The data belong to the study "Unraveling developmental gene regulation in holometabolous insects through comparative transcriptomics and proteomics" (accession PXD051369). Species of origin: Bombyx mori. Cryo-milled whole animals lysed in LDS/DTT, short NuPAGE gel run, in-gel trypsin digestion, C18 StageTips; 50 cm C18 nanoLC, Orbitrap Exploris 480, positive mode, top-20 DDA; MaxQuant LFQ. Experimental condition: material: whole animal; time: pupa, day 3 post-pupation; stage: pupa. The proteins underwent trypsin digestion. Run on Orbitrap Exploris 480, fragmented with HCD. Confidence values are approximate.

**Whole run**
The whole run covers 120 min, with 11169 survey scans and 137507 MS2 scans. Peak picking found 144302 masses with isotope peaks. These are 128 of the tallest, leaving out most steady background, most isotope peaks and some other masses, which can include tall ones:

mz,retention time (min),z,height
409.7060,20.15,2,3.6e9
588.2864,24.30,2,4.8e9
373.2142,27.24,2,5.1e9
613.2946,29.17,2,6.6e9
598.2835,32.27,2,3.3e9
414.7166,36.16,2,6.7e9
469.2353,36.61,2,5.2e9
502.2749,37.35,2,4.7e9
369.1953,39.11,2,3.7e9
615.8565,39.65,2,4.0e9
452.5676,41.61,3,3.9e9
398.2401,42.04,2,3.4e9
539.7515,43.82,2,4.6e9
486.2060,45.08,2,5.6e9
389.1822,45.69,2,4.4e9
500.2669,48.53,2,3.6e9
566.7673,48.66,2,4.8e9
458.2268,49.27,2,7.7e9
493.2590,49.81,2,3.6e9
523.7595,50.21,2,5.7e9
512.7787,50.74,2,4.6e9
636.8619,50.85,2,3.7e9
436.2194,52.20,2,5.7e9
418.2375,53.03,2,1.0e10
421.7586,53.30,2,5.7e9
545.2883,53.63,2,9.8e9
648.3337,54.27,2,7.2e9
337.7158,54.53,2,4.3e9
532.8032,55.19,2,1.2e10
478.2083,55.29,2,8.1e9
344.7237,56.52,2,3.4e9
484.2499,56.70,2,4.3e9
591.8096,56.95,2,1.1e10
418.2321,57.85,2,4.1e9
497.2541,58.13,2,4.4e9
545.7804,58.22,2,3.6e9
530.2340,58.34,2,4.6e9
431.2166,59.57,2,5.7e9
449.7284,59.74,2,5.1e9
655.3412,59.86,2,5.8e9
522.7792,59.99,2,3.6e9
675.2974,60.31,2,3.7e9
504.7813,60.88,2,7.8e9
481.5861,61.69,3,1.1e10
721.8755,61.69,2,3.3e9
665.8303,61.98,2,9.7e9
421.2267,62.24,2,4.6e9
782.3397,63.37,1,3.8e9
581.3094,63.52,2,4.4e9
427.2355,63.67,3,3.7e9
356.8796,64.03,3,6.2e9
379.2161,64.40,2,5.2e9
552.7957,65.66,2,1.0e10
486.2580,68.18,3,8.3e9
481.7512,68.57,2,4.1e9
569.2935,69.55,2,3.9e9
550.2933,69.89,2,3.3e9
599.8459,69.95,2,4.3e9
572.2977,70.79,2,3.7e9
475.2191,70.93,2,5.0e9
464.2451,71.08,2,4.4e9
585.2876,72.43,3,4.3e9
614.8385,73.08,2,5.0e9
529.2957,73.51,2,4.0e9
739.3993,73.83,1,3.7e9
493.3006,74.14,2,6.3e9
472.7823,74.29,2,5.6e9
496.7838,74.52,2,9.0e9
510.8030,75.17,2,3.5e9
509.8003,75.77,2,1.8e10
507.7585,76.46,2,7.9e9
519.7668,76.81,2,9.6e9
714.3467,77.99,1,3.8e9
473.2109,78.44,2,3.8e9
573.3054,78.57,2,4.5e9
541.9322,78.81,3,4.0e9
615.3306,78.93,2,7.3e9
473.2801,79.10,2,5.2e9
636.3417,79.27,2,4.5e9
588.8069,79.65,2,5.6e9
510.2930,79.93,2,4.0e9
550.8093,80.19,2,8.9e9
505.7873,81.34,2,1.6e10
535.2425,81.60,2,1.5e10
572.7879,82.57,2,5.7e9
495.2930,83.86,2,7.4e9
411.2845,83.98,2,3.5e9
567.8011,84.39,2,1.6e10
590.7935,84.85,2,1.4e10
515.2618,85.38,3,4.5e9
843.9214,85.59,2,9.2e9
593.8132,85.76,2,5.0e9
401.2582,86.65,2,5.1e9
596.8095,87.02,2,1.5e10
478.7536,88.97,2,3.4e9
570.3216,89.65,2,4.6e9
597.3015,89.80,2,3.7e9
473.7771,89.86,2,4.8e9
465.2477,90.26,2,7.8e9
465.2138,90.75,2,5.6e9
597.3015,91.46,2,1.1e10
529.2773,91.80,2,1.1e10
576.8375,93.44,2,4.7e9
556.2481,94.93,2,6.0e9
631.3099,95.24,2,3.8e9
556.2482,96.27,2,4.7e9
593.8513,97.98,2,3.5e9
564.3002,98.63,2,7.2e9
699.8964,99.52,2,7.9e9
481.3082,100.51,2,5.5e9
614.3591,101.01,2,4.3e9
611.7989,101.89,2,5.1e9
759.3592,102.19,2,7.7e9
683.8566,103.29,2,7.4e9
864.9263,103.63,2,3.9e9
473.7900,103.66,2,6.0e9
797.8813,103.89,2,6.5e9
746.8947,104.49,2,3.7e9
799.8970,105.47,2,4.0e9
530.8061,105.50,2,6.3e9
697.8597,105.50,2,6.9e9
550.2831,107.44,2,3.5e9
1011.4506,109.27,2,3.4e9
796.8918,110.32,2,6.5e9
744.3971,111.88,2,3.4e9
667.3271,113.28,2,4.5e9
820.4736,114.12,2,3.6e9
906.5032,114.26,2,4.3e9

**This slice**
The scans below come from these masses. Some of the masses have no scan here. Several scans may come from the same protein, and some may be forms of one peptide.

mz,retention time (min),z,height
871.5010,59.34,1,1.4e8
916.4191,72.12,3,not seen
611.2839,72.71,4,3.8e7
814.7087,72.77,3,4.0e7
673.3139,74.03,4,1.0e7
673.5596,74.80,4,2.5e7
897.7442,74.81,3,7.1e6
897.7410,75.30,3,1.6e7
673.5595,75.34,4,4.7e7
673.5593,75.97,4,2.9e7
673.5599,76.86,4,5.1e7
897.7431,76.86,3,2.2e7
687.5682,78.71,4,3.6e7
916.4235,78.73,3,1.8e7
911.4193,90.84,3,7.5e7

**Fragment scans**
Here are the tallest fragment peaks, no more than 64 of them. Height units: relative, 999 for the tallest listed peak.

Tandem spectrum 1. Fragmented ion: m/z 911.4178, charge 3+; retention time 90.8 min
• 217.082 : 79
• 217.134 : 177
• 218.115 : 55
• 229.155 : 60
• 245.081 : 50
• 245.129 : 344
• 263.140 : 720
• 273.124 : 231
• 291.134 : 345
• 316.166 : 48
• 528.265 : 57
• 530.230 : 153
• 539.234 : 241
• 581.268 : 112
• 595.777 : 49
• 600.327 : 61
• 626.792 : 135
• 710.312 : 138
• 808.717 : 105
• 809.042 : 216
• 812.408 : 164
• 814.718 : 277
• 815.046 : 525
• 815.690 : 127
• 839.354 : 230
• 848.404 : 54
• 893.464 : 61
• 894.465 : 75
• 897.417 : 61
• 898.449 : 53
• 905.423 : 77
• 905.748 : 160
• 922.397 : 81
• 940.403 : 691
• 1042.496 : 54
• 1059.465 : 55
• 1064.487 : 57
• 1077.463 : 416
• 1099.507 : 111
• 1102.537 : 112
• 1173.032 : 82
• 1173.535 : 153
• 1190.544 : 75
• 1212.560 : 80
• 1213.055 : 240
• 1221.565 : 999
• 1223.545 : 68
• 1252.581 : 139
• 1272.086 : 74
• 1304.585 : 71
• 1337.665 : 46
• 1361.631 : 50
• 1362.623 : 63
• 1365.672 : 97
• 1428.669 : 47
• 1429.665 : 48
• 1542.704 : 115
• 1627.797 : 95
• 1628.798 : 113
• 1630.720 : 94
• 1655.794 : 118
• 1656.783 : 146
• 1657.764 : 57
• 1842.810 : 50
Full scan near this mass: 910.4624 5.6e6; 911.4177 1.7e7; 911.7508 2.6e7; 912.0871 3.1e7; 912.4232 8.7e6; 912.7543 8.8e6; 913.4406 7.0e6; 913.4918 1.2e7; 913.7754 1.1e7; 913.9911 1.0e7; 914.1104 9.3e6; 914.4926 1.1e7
Candidate: (ac)-FTPFAQRPDYYNLHTEENYER
Probability correct: 85%
Runners-up: other, probability 15%
Assignments: 1221.565: y19^2, 263.140: a2, 940.403: y7, 1077.463: y8, 291.134: b2, 245.129: int PF, 539.234: y8^2, 1213.055: y19-NH3^2, 273.124: b2-H2O, 839.354: y6, 217.134: int PF-CO, 905.748: p-NH3^3, 1173.535: y18^2 M+1, 530.230: y8-H2O^2, 710.312: y5, 1655.794: b13, 1542.704: b12, 1628.798: a13 M+1, 581.268: y4, 1102.537: b9, 1099.507: y17^2, 1627.797: a13, 1630.720: y12, 1173.032: y18^2, 922.397: y7-H2O, 1212.560: y19-H2O^2, 905.423: p-H2O^3, 1190.544: y9, 1272.086: y20^2, 1304.585: y10, 600.327: int PFAQR, 1842.810: y14, 595.777: y9^2, 316.166: int PFA, 1429.665: b11 M+1, 1428.669: b11

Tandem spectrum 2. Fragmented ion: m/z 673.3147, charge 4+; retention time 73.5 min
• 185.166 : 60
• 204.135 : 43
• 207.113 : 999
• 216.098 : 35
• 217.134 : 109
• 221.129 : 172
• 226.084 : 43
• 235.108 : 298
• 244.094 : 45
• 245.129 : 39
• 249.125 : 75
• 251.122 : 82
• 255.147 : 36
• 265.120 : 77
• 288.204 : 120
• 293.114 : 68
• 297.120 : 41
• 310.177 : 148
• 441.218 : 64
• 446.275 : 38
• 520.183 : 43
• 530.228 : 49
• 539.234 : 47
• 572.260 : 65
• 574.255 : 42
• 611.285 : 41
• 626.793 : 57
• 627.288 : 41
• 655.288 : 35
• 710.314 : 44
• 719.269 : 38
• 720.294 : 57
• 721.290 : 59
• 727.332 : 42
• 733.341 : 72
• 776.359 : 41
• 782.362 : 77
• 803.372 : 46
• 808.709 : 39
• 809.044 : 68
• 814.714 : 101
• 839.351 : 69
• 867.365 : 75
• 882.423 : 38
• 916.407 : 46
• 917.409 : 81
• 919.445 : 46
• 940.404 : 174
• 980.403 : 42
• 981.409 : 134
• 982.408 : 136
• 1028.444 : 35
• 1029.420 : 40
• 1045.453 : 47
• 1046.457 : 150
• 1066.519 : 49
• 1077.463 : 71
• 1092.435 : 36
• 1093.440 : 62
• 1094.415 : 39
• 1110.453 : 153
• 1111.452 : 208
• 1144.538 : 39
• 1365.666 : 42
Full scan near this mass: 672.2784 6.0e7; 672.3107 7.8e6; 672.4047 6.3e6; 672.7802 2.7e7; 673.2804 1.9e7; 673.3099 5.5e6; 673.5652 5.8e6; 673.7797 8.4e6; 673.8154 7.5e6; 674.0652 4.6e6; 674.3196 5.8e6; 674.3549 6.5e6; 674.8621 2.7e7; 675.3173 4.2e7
Against scan 1, the neutral mass is about 42.00 Da lighter. Recurring here: scan 1's y5, y6, y7, y8 and y8^2. Moved by the same mass: that scan's b2 to 249.125.
Candidate: FTPFAQRPDYYNLHTEENYER
Probability correct: 90%
Assignments: 940.404: y7, 221.129: a2, 814.714: y19^3, 782.362: y18^3, 249.125: b2, 733.341: y17^3, 1077.463: y8, 839.351: y6, 530.228: y8-H2O^2, 539.234: y8^2, 710.314: y5, 611.285: y19^4

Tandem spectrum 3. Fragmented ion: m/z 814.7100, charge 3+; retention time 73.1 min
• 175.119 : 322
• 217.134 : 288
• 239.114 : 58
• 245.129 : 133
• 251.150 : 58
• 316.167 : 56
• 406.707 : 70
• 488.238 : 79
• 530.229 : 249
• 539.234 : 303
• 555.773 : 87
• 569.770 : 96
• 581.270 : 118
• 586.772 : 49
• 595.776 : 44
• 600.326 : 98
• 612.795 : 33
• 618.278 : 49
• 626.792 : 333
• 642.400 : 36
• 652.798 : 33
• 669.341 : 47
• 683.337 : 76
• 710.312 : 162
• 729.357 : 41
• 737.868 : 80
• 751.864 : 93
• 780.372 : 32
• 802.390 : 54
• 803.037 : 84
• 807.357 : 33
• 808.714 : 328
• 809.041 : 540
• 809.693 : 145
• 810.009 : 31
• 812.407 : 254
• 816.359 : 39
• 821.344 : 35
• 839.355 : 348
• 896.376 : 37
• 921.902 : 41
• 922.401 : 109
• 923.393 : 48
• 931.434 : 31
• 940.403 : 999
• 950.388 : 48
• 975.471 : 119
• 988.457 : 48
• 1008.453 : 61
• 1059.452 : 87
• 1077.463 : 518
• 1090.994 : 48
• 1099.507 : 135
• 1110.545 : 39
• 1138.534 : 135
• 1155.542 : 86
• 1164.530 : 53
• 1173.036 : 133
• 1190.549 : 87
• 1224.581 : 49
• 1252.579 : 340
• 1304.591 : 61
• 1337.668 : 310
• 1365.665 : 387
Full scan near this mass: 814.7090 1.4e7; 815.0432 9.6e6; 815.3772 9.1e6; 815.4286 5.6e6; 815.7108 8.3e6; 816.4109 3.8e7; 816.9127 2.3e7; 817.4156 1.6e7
Against scan 2, the neutral mass is about 248.12 Da lighter. The peaks in common include that scan's y5, y6, y7, y8 and y8^2.
Candidate: PFAQRPDYYNLHTEENYER
Probability correct: 99%
Assignments: 940.403: y7, 809.041: p-NH3^3, 1077.463: y8, 1365.665: b11, 839.355: y6, 1252.579: b10, 626.792: b10^2, 808.714: p-H2O^3, 175.119: y1, 1337.668: a11, 539.234: y8^2, 217.134: a2, 812.407: b7, 530.229: y8-H2O^2, 710.312: y5, 1138.534: b9, 1099.507: y17^2, 245.129: b2, 1173.036: y18^2, 975.471: b8, 581.270: y4, 922.401: y7-H2O, 600.326: b5, 569.770: b9^2, 751.864: b12^2, 1059.452: y8-H2O, 1190.549: y9, 488.238: b8^2, 683.337: b11^2, 406.707: b7^2, 1304.591: y10, 251.150: int LH, 239.114: int HT, 316.167: b3, 802.390: b13^2, 1164.530: y18-NH3^2, 586.772: y9-H2O^2, 1224.581: a10, 618.278: b10-NH3^2, 1090.994: y17-NH3^2, 988.457: b16^2, 595.776: y9^2, 921.902: y14^2, 1110.545: a9, 821.344: y6-H2O, 652.798: y10^2, 807.357: y12-NH3^2, 931.434: b15^2

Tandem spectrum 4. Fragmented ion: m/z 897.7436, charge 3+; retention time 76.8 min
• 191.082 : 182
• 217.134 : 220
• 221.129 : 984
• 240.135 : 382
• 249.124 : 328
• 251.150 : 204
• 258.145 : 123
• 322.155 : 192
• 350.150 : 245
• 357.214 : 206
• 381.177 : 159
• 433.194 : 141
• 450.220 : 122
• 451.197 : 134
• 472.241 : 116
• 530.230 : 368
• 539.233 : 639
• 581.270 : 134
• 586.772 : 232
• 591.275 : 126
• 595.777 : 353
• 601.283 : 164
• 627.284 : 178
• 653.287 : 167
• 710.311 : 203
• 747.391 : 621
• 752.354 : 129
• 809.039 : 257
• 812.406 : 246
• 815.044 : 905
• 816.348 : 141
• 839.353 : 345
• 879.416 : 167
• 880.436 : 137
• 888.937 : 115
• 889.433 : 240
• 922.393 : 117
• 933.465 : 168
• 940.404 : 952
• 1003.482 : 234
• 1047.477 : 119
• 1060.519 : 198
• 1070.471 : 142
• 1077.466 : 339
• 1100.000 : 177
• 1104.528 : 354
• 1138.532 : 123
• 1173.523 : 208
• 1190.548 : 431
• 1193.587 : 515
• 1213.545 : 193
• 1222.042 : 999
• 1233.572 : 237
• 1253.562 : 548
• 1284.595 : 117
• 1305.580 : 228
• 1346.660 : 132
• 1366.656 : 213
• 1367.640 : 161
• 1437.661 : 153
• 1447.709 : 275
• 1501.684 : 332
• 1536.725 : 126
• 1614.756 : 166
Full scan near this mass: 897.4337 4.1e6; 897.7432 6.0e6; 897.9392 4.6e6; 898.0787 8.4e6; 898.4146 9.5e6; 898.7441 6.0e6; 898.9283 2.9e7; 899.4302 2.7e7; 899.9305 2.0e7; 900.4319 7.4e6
Relative to scan 2, this peptide measures about 0.98 Da heavier. Recurring here: scan 2's b2, y5, y6, y7, y8 and y8^2.
Candidate: FTPFAQRPDYYN(deam)LHTEENYER
Probability correct: 99%
Assignments: 1222.042: y19^2, 221.129: a2, 940.404: y7, 539.233: y8^2, 1190.548: y9, 530.230: y8-H2O^2, 595.777: y9^2, 839.353: y6, 1077.466: y8, 1501.684: b12, 249.124: b2, 586.772: y9-H2O^2, 1305.580: y10, 1173.523: y18^2, 251.150: int LH, 710.311: y5, 1060.519: b9, 1213.545: y19-NH3^2, 1100.000: y17^2, 653.287: y10^2, 1614.756: b13, 816.348: y12^2, 581.270: y4, 1047.477: b17-NH3^2, 922.393: y14^2

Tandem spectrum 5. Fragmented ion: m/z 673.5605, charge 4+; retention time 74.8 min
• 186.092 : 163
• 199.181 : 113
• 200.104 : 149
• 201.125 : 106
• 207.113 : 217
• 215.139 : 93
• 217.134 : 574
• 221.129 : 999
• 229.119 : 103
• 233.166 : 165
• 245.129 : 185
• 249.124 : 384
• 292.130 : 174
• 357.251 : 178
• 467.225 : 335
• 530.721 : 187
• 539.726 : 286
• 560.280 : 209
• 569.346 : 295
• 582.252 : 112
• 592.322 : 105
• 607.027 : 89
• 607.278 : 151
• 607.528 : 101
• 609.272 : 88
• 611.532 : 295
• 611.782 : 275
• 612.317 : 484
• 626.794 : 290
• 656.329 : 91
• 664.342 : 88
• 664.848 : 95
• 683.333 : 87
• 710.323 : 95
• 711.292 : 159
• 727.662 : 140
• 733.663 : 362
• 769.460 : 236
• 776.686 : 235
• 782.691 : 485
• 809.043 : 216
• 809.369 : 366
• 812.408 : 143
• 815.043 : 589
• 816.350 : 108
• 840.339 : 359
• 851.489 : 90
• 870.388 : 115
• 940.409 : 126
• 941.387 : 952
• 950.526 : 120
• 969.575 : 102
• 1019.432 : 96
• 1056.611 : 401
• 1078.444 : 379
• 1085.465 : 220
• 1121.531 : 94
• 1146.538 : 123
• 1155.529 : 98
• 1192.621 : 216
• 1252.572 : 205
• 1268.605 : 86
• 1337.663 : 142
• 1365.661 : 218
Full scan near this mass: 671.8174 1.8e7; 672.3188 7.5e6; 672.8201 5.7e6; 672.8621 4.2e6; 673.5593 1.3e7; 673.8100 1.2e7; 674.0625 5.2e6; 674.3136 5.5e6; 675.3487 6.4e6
Compared with scan 2, the neutral mass is about 0.98 Da heavier. Recurring here: that scan's b2. Shifted by that mass, divided by the ion's charge: that scan's y5 to 711.292, y6 to 840.339, y7 to 941.387, y8 to 1078.444, y8^2 to 539.726.
Candidate: FTPFAQRPDYYNLHTEEN(deam)YER
Probability correct: 99%
Assignments: 221.129: a2, 941.387: y7, 815.043: y19^3, 782.691: y18^3, 249.124: b2, 1078.444: y8, 733.663: y17^3, 840.339: y6, 467.225: y3, 611.532: y19^4, 539.726: y8^2, 611.782: y19^4 M+1, 530.721: y8-H2O^2, 711.292: y5, 582.252: y4, 816.350: y12^2

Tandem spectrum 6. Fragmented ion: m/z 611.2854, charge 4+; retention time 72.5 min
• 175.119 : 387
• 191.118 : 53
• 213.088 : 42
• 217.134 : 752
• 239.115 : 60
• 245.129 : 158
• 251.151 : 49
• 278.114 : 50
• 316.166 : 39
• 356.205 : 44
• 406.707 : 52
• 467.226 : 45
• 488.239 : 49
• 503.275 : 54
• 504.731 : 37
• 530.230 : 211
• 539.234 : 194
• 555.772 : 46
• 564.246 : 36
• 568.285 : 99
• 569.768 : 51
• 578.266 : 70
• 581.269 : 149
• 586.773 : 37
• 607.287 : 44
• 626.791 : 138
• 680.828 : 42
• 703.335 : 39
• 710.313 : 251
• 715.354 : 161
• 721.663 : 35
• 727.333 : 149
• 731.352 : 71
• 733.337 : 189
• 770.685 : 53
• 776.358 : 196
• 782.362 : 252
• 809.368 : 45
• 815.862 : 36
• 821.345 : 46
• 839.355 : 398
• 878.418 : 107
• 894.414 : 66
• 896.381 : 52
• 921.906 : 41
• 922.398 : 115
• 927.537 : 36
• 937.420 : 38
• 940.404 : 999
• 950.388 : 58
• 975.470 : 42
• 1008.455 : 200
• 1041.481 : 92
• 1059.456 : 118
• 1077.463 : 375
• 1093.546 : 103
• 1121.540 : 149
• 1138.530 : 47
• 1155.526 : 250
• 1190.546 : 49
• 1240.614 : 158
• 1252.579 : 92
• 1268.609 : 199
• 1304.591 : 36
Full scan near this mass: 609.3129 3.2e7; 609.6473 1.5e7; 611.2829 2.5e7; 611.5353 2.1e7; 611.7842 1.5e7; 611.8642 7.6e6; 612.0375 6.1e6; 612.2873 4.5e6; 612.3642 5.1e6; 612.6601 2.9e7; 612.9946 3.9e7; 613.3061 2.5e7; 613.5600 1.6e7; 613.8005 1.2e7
Same neutral mass as scan 3, in a different charge state. Recurring here: that scan's y5, y6, y7, y8, y8^2, y9, y10 and y14^2.
Candidate: PFAQRPDYYNLHTEENYER
Probability correct: 98%
Assignments: 940.404: y7, 217.134: a2, 839.355: y6, 175.119: y1, 1077.463: y8, 782.362: y18^3, 710.313: y5, 530.230: y8-H2O^2, 539.234: y8^2, 733.337: y17^3, 245.129: b2, 581.269: y4, 626.791: b10^2, 1059.456: y8-H2O, 922.398: y7-H2O, 1252.579: b10, 239.115: int HT, 503.275: int FAQR, 406.707: b7^2, 569.768: b9^2, 278.114: int YN, 251.151: int LH, 488.239: b8^2, 1190.546: y9, 1138.530: b9, 821.345: y6-H2O, 467.226: y3, 356.205: int AQR, 975.470: b8, 213.088: int PD, 921.906: y14^2, 316.166: b3, 586.773: y9-H2O^2, 564.246: y4-NH3, 1304.591: y10, 815.862: y12^2

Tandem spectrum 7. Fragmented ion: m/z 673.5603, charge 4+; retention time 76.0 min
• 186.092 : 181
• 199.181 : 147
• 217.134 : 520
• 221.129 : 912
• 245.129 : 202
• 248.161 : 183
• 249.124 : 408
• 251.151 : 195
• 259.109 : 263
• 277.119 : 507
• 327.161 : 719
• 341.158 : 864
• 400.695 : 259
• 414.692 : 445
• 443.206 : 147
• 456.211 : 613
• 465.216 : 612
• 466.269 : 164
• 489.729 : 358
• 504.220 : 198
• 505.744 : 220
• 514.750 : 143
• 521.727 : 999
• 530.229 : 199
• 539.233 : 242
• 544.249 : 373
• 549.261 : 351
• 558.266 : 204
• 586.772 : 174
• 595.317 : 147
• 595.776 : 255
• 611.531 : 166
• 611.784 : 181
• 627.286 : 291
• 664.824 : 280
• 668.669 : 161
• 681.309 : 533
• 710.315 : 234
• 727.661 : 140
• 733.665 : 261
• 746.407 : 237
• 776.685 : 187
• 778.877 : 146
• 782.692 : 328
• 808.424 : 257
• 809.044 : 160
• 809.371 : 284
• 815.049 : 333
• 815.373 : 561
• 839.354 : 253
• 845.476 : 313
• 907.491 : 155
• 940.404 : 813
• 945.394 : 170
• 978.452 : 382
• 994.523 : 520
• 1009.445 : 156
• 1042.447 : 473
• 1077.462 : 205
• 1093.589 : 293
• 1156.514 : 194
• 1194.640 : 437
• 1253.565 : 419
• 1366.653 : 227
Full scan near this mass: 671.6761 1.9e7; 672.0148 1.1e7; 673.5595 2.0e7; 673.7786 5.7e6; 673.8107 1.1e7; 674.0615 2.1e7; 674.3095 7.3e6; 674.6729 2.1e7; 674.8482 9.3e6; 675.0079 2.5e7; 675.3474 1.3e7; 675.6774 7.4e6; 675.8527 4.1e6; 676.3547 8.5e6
The same precursor as scan 5. A modification may sit on another residue here, which would move the fragments between the two sites. Recurring here: scan 5's b2, y17^3, y18^3, y19^3 and y19^4.
Candidate: FTPFAQRPDYYN(deam)LHTEENYER
Probability correct: 65%
Runners-up: FTPFAQRPDYYNLHTEENYER as its M+1 isotope, probability 10%; other, probability 25%
A deamidated peptide is hard to tell from a heavier isotope of the unmodified one.
Assignments under the best match: 221.129: a2, 940.404: y7, 249.124: b2, 815.049: y19^3, 782.692: y18^3, 733.665: y17^3, 595.776: y9^2, 839.354: y6, 539.233: y8^2, 710.315: y5, 1077.462: y8, 530.229: y8-H2O^2, 611.784: y19^4 M+1, 586.772: y9-H2O^2, 611.531: y19^4

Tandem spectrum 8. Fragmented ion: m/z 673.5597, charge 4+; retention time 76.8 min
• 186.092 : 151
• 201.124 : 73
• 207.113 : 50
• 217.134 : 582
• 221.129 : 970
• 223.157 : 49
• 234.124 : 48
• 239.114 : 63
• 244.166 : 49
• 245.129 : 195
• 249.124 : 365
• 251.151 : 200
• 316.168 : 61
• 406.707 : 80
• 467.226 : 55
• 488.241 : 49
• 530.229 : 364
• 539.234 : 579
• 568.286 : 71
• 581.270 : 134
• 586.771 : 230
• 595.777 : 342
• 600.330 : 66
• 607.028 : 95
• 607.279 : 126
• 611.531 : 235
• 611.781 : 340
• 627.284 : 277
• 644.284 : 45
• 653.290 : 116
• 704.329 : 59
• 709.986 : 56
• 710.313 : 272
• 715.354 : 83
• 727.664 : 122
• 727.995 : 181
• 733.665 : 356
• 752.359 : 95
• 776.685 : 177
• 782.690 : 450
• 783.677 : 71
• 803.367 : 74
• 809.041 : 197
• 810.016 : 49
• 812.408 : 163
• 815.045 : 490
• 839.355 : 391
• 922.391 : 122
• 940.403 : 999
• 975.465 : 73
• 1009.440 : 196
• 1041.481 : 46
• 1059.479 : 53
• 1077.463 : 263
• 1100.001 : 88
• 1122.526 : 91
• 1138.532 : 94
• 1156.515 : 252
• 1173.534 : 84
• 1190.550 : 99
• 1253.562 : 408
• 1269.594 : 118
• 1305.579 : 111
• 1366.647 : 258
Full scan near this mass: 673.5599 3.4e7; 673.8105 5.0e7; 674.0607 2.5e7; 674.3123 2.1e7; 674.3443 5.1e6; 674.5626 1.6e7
Same neutral mass as scan 4, in a different charge state and at about the same time. Shared peaks include that scan's y8^2, y9, y9^2, y10, y10^2, y14^2, y17^2 and y18^2.
Candidate: FTPFAQRPDYYN(deam)LHTEENYER
Probability correct: 99%
Assignments: 940.403: y7, 221.129: a2, 217.134: int PF-CO, 539.234: y8^2, 815.045: y19^3, 782.690: y18^3, 839.355: y6, 249.124: b2, 530.229: y8-H2O^2, 733.665: y17^3, 595.777: y9^2, 611.781: y19^4 M+1, 710.313: y5, 1077.463: y8, 611.531: y19^4, 586.771: y9-H2O^2, 251.151: int LH, 245.129: int PF, 581.270: y4, 922.391: y14^2, 653.290: y10^2, 1305.579: y10, 1190.550: y9, 1100.001: y17^2, 1173.534: y18^2, 600.330: int PFAQR, 239.114: int HT, 316.168: int PFA, 704.329: b17^3, 709.986: y16^3, 467.226: y3, 223.157: int LH-CO, 644.284: y10-H2O^2

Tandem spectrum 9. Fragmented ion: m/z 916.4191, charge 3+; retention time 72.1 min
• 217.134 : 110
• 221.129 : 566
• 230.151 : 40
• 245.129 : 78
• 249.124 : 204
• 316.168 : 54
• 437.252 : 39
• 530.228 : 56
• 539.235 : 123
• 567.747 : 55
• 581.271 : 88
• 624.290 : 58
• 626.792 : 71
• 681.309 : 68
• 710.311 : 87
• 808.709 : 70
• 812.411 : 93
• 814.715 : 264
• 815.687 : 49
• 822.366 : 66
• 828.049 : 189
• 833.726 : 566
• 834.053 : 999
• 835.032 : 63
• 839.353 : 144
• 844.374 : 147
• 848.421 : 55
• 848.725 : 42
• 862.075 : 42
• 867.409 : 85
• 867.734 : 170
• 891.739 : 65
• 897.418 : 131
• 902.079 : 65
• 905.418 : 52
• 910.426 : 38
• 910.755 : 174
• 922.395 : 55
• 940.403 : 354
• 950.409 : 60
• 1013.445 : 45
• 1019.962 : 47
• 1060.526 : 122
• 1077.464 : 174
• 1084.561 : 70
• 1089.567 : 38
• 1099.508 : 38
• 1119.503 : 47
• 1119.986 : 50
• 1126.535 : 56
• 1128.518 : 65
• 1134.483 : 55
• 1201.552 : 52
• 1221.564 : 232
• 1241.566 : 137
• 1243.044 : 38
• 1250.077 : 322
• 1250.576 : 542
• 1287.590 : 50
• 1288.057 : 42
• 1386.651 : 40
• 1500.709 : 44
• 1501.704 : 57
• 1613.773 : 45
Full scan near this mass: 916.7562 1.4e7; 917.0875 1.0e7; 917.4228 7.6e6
Against scan 2, the neutral mass is about 57.01 Da heavier. Recurring here: scan 2's b2, y5, y6 and y7. Moved by the same mass, divided by the ion's charge: scan 2's y8 to 1134.483, y8^2 to 567.747.
Candidate: FTPFAQRPDYYNLH(cam)TEENYER
Probability correct: 90%
Assignments: 221.129: a2, 1250.576: y19^2 M+1, 940.403: y7, 1250.077: y19^2, 249.124: b2, 910.755: p-NH3^3, 844.374: y12^2, 839.353: y6, 1241.566: y19-NH3^2, 1060.526: b9, 581.271: y4, 710.311: y5, 681.309: y10^2, 950.409: y14^2, 624.290: y9^2, 1501.704: b12 M+1, 567.747: y8^2, 1134.483: y8, 922.395: y7-H2O, 316.168: int PFA, 1201.552: y18^2, 1019.962: y15-NH3^2, 1119.503: y17-NH3^2, 1613.773: b13, 1500.709: b12, 1386.651: b11, 910.426: p-H2O^3

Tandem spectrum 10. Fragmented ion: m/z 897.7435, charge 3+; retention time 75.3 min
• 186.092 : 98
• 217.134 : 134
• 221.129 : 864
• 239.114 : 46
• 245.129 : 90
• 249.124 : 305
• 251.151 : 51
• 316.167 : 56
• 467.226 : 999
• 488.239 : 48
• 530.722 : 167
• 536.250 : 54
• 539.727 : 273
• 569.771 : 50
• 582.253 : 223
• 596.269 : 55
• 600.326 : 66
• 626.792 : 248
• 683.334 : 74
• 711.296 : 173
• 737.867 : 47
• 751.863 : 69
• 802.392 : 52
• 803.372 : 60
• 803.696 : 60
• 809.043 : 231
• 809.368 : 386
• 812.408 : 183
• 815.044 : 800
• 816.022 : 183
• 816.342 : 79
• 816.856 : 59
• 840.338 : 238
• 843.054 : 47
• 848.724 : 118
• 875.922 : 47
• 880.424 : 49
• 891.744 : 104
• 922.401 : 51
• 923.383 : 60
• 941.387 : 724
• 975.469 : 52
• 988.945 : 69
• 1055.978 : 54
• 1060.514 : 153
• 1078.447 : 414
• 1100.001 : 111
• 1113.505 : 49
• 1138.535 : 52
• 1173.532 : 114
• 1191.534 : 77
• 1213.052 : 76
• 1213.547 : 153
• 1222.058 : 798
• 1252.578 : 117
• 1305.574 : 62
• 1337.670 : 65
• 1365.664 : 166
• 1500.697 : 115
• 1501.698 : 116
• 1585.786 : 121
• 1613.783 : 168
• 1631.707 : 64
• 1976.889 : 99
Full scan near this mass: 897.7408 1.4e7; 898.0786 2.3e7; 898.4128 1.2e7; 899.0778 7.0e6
The same precursor as scan 4. A modification may sit on another residue here, which would move the fragments between the two sites. The peaks in common include that scan's b2, y10, y14^2, y17^2, y18^2 and y19^2.
Candidate: FTPFAQRPDYYNLHTEEN(deam)YER
Probability correct: 99%
Assignments: 467.226: y3, 221.129: a2, 815.044: y19^3, 1222.058: y19^2, 941.387: y7, 1078.447: y8, 249.124: b2, 539.727: y8^2, 840.338: y6, 582.253: y4, 711.296: y5, 1613.783: b13, 530.722: y8-H2O^2, 1213.547: y19-NH3^2, 217.134: int PF-CO, 1585.786: a13, 848.724: y20^3, 1501.698: b12 M+1, 1500.697: b12, 1173.532: y18^2, 1100.001: y17^2, 891.744: p-H2O^3, 245.129: int PF, 1191.534: y9, 1213.052: y19-H2O^2, 600.326: int PFAQR, 1631.707: y12, 1305.574: y10, 923.383: y7-H2O, 316.167: int PFA, 596.269: y9^2, 251.151: int LH, 922.401: y14^2, 875.922: b14^2, 239.114: int HT

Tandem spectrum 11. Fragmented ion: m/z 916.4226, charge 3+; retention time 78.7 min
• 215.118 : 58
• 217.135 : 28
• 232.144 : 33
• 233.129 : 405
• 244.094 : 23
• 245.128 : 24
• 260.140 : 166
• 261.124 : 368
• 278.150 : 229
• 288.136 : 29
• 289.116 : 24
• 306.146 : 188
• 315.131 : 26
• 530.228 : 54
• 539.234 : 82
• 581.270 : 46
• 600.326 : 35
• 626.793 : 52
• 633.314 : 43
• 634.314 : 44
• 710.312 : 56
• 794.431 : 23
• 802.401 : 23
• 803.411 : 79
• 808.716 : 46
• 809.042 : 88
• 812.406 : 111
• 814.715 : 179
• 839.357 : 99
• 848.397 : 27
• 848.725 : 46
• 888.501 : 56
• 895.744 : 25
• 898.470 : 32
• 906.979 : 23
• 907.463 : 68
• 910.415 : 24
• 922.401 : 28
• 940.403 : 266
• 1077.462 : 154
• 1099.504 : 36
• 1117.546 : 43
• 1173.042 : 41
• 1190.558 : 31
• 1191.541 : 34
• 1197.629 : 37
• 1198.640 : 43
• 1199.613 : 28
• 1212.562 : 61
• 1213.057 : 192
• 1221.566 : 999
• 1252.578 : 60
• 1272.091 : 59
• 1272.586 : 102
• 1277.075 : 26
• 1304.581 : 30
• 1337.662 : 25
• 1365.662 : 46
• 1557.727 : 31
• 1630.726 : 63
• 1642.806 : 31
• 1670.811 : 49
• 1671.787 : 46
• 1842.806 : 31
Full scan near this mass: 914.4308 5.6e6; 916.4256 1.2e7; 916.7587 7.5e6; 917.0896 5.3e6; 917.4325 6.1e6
Same precursor as scan 9, but 7 min later. A modification may sit on another residue here, which would move the fragments between the two sites. Recurring here: that scan's y4, y5, y6 and y7.
Candidate: (cam)-FTPFAQRPDYYNLHTEENYER
Probability correct: 90%
Assignments: 1221.566: y19^2, 940.403: y7, 278.150: a2, 1213.057: y19-NH3^2, 306.146: b2, 814.715: y19^3, 1077.462: y8, 1272.586: y20^2 M+1, 839.357: y6, 539.234: y8^2, 1630.726: y12, 1212.562: y19-H2O^2, 1272.091: y20^2, 710.312: y5, 530.228: y8-H2O^2, 1670.811: b13, 848.725: y20^3 M+1, 581.270: y4, 1117.546: b9, 1173.042: y18^2, 1099.504: y17^2, 600.326: int PFAQR, 1642.806: a13, 1190.558: y9, 1557.727: b12, 1842.806: y14, 1304.581: y10, 288.136: b2-H2O, 217.135: int PF-CO, 922.401: y7-H2O, 848.397: y20^3, 910.415: p-H2O^3, 245.128: int PF, 244.094: int EN

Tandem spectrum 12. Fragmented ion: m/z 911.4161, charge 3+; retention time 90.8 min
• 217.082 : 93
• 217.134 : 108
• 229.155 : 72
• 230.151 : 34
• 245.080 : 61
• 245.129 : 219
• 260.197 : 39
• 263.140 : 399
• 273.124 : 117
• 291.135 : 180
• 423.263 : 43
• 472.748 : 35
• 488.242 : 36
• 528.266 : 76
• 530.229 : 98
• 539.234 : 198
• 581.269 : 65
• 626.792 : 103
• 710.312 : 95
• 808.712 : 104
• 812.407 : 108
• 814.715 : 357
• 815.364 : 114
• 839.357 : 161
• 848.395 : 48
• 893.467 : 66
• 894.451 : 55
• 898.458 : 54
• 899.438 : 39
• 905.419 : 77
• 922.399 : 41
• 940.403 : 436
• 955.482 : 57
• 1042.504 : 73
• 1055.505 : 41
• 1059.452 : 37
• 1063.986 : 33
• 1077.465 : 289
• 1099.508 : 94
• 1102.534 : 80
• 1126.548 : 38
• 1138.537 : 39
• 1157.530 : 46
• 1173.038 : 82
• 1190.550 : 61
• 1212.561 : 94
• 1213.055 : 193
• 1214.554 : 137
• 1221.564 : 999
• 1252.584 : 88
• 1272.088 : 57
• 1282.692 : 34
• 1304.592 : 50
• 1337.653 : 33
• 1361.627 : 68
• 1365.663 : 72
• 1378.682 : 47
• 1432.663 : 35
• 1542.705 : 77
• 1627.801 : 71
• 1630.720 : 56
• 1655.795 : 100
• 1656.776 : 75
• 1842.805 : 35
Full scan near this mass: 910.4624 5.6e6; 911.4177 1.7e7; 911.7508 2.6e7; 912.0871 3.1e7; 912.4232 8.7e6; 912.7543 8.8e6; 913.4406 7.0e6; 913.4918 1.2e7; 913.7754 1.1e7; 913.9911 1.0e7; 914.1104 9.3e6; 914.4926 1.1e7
The same precursor as scan 1 and at about the same time. Recurring here: that scan's y9, y10, y12, y14, y17^2, y18^2, y19^2 and y20^2.
Candidate: (ac)-FTPFAQRPDYYNLHTEENYER
Probability correct: 85%
Runners-up: other, probability 15%
Assignments: 1221.564: y19^2, 940.403: y7, 263.140: a2, 814.715: y19^3, 1077.465: y8, 245.129: int PF, 539.234: y8^2, 1213.055: y19-NH3^2, 291.135: b2, 839.357: y6, 273.124: b2-H2O, 217.134: int PF-CO, 1655.795: b13, 530.229: y8-H2O^2, 710.312: y5, 1212.561: y19-H2O^2, 1099.508: y17^2, 1173.038: y18^2, 1102.534: b9, 1542.705: b12, 905.419: p-H2O^3, 1627.801: a13, 581.269: y4, 1190.550: y9, 1272.088: y20^2, 1630.720: y12, 1304.592: y10, 848.395: y20^3, 922.399: y7-H2O, 1059.452: y8-H2O, 1842.805: y14, 1063.986: y16^2

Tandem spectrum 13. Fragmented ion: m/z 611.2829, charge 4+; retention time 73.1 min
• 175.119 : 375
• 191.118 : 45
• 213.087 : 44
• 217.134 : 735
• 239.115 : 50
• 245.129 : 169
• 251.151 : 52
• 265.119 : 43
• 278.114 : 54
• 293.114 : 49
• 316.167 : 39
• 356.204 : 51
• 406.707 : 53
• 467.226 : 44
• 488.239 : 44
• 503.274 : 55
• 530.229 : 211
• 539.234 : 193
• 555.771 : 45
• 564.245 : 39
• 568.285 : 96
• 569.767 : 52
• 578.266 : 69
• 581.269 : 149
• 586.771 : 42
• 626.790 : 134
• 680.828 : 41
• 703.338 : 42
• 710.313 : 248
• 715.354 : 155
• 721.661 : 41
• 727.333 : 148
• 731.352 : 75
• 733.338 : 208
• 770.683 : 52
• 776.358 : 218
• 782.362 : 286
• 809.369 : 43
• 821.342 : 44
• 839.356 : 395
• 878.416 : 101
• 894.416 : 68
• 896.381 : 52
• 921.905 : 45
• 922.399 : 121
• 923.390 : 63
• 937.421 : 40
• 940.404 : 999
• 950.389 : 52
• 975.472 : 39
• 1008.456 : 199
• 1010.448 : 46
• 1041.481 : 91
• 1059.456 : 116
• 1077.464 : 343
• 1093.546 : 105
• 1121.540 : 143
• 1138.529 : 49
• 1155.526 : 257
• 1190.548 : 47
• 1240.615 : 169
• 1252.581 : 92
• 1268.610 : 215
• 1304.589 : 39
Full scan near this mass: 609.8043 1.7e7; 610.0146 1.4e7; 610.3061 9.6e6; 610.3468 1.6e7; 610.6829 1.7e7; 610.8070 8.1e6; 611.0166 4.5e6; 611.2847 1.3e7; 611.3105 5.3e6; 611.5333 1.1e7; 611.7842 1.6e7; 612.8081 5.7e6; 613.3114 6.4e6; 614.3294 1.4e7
Same neutral mass as scan 3, in a different charge state and at about the same time. Recurring here: scan 3's y5, y6, y7, y8, y8^2, y9, y10 and y14^2.
Candidate: PFAQRPDYYNLHTEENYER
Probability correct: 98%
Assignments: 940.404: y7, 217.134: a2, 839.356: y6, 175.119: y1, 1077.464: y8, 782.362: y18^3, 710.313: y5, 530.229: y8-H2O^2, 733.338: y17^3, 539.234: y8^2, 245.129: b2, 581.269: y4, 626.790: b10^2, 922.399: y7-H2O, 1059.456: y8-H2O, 1252.581: b10, 503.274: int FAQR, 278.114: int YN, 406.707: b7^2, 569.767: b9^2, 251.151: int LH, 356.204: int AQR, 239.115: int HT, 293.114: int YE, 1138.529: b9, 1190.548: y9, 921.905: y14^2, 213.087: int PD, 467.226: y3, 821.342: y6-H2O, 488.239: b8^2, 265.119: int YE-CO, 586.771: y9-H2O^2, 975.472: b8, 564.245: y4-NH3, 1304.589: y10, 316.167: b3

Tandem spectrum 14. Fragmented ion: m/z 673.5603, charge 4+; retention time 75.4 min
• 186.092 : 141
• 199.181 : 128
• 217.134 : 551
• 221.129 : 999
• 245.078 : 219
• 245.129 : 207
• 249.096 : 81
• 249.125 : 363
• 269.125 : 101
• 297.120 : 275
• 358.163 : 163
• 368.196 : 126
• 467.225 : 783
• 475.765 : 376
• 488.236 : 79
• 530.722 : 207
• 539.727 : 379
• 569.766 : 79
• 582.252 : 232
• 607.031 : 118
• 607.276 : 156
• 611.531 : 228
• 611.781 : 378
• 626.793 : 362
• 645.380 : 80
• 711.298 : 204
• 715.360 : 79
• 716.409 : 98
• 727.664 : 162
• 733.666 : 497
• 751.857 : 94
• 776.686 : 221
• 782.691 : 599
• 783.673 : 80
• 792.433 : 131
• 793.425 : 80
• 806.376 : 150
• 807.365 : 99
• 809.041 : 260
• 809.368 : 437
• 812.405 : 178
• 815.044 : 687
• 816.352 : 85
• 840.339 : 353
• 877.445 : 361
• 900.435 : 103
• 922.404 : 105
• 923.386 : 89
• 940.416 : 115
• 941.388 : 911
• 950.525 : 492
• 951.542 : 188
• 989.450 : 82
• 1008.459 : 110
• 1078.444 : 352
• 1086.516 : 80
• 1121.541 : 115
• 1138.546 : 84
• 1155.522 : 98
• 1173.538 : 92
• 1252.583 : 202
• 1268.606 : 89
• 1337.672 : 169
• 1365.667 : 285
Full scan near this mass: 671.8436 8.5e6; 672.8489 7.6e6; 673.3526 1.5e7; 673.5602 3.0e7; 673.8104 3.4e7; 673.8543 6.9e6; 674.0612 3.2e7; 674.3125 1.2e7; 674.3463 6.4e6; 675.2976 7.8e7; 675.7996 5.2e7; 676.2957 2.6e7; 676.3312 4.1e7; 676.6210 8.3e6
The same precursor as scan 5. The peaks in common include that scan's y7, y8, y8^2, y12^2, y17^3, y18^3, y19^3 and y19^4.
Candidate: FTPFAQRPDYYNLHTEEN(deam)YER
Probability correct: 99%
Assignments: 221.129: a2, 941.388: y7, 467.225: y3, 815.044: y19^3, 782.691: y18^3, 217.134: int PF-CO, 733.666: y17^3, 539.727: y8^2, 611.781: y19^4 M+1, 249.125: b2, 840.339: y6, 1078.444: y8, 582.252: y4, 611.531: y19^4, 245.078: int EN(deam), 245.129: int PF, 530.722: y8-H2O^2, 711.298: y5, 922.404: y14^2, 1173.538: y18^2, 923.386: y7-H2O, 816.352: y12^2

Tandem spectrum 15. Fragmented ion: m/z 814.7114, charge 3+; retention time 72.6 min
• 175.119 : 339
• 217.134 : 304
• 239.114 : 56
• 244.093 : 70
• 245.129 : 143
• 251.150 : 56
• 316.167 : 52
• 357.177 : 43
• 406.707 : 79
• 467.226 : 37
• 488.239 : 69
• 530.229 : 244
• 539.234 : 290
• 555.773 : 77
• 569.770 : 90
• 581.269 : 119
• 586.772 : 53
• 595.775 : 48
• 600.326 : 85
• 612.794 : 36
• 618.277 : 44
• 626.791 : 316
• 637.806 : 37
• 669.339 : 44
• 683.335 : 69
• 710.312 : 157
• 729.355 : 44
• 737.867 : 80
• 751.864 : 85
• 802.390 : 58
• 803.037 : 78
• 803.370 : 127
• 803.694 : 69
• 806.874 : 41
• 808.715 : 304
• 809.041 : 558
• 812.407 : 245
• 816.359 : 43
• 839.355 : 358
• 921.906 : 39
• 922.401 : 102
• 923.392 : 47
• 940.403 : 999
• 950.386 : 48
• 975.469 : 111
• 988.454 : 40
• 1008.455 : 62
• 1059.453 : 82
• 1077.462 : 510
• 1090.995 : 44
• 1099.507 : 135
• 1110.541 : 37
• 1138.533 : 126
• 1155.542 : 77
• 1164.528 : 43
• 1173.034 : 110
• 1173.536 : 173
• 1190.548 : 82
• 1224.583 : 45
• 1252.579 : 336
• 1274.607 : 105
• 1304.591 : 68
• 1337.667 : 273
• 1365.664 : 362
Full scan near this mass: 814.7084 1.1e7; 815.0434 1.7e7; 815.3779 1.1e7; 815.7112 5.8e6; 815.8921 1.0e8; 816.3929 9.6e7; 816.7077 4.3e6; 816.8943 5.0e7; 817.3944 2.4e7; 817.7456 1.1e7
Same neutral mass as scan 6, at another charge and at about the same time. Shared peaks include scan 6's y5, y6, y7, y8, y8^2, y9, y10 and y14^2.
Candidate: PFAQRPDYYNLHTEENYER
Probability correct: 99%
Assignments: 940.403: y7, 809.041: p-NH3^3, 1077.462: y8, 1365.664: b11, 839.355: y6, 175.119: y1, 1252.579: b10, 626.791: b10^2, 217.134: a2, 539.234: y8^2, 1337.667: a11, 812.407: b7, 530.229: y8-H2O^2, 1173.536: y18^2 M+1, 710.312: y5, 245.129: b2, 1099.507: y17^2, 1138.533: b9, 581.269: y4, 975.469: b8, 1173.034: y18^2, 569.770: b9^2, 751.864: b12^2, 600.326: b5, 1059.453: y8-H2O, 1190.548: y9, 406.707: b7^2, 244.093: int EN, 683.335: b11^2, 488.239: b8^2, 1304.591: y10, 802.390: b13^2, 251.150: int LH, 239.114: int HT, 586.772: y9-H2O^2, 316.167: b3, 595.775: y9^2, 1224.583: a10, 618.277: b10-NH3^2, 1090.995: y17-NH3^2, 1164.528: y18-NH3^2, 988.454: b16^2, 921.906: y14^2, 1110.541: a9, 467.226: y3

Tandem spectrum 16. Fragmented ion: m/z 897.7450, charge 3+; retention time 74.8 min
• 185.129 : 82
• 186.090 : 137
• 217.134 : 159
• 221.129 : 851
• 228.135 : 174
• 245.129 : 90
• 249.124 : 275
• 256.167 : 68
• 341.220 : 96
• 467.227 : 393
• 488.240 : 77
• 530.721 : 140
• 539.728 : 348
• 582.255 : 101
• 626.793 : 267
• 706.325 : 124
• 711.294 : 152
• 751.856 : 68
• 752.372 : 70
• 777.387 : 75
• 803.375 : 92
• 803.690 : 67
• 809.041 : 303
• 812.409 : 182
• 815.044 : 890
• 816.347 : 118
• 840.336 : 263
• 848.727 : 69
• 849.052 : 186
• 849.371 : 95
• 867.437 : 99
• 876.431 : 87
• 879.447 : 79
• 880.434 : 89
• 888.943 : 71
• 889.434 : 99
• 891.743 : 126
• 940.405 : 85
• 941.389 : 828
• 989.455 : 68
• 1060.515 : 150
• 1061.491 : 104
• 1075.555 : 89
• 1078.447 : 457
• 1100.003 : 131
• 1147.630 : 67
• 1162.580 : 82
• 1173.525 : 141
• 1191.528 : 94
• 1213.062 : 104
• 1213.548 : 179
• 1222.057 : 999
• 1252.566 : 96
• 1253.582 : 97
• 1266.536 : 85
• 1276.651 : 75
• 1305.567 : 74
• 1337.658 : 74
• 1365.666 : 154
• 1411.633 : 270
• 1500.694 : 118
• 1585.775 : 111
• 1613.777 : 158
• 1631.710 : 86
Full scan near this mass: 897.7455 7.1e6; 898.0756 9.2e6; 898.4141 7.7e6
Same neutral mass as scan 5, at another charge and at about the same time. The peaks in common include that scan's y3, y4, y5, y6, y7, y8, y8^2 and y12^2.
Candidate: FTPFAQRPDYYNLHTEEN(deam)YER
Probability correct: 99%
Assignments: 1222.057: y19^2, 221.129: a2, 941.389: y7, 1078.447: y8, 467.227: y3, 539.728: y8^2, 249.124: b2, 840.336: y6, 1213.548: y19-NH3^2, 228.135: int NL, 217.134: int PF-CO, 1613.777: b13, 711.294: y5, 1060.515: b9, 1173.525: y18^2, 530.721: y8-H2O^2, 1100.003: y17^2, 891.743: p-H2O^3, 816.347: y12^2, 1500.694: b12, 1585.775: a13, 1213.062: y19-H2O^2, 582.255: y4, 1191.528: y9, 245.129: int PF, 1631.710: y12, 1305.567: y10, 848.727: y20^3

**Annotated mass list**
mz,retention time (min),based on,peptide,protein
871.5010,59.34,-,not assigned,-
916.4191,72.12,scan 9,FTPFAQRPDYYNLH(cam)TEENYER,SP2
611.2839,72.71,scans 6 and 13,PFAQRPDYYNLHTEENYER,SP2
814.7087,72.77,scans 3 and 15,PFAQRPDYYNLHTEENYER,SP2
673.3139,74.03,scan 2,FTPFAQRPDYYNLHTEENYER,SP2
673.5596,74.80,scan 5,FTPFAQRPDYYNLHTEEN(deam)YER,SP2
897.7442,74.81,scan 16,FTPFAQRPDYYNLHTEEN(deam)YER,SP2
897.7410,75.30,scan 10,FTPFAQRPDYYNLHTEEN(deam)YER,SP2
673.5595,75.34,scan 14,FTPFAQRPDYYNLHTEEN(deam)YER,SP2
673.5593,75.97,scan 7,FTPFAQRPDYYN(deam)LHTEENYER (uncertain),"SP2, if the peptide is right"
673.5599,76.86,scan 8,FTPFAQRPDYYN(deam)LHTEENYER,SP2
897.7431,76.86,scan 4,FTPFAQRPDYYN(deam)LHTEENYER,SP2
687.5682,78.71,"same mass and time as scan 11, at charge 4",(cam)-FTPFAQRPDYYNLHTEENYER,SP2
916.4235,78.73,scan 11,(cam)-FTPFAQRPDYYNLHTEENYER,SP2
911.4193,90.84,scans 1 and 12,(ac)-FTPFAQRPDYYNLHTEENYER,SP2

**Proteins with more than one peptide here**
- Scans 1, 2, 3, 4, 5, 6, 8, 9, 10, 11, 12, 13, 14, 15 and 16: 2 peptides of Sex-specific storage-protein 2 (SP2, P20613). These scans cover residues 309-329 of its 704 residues. Scan 7 may belong here too.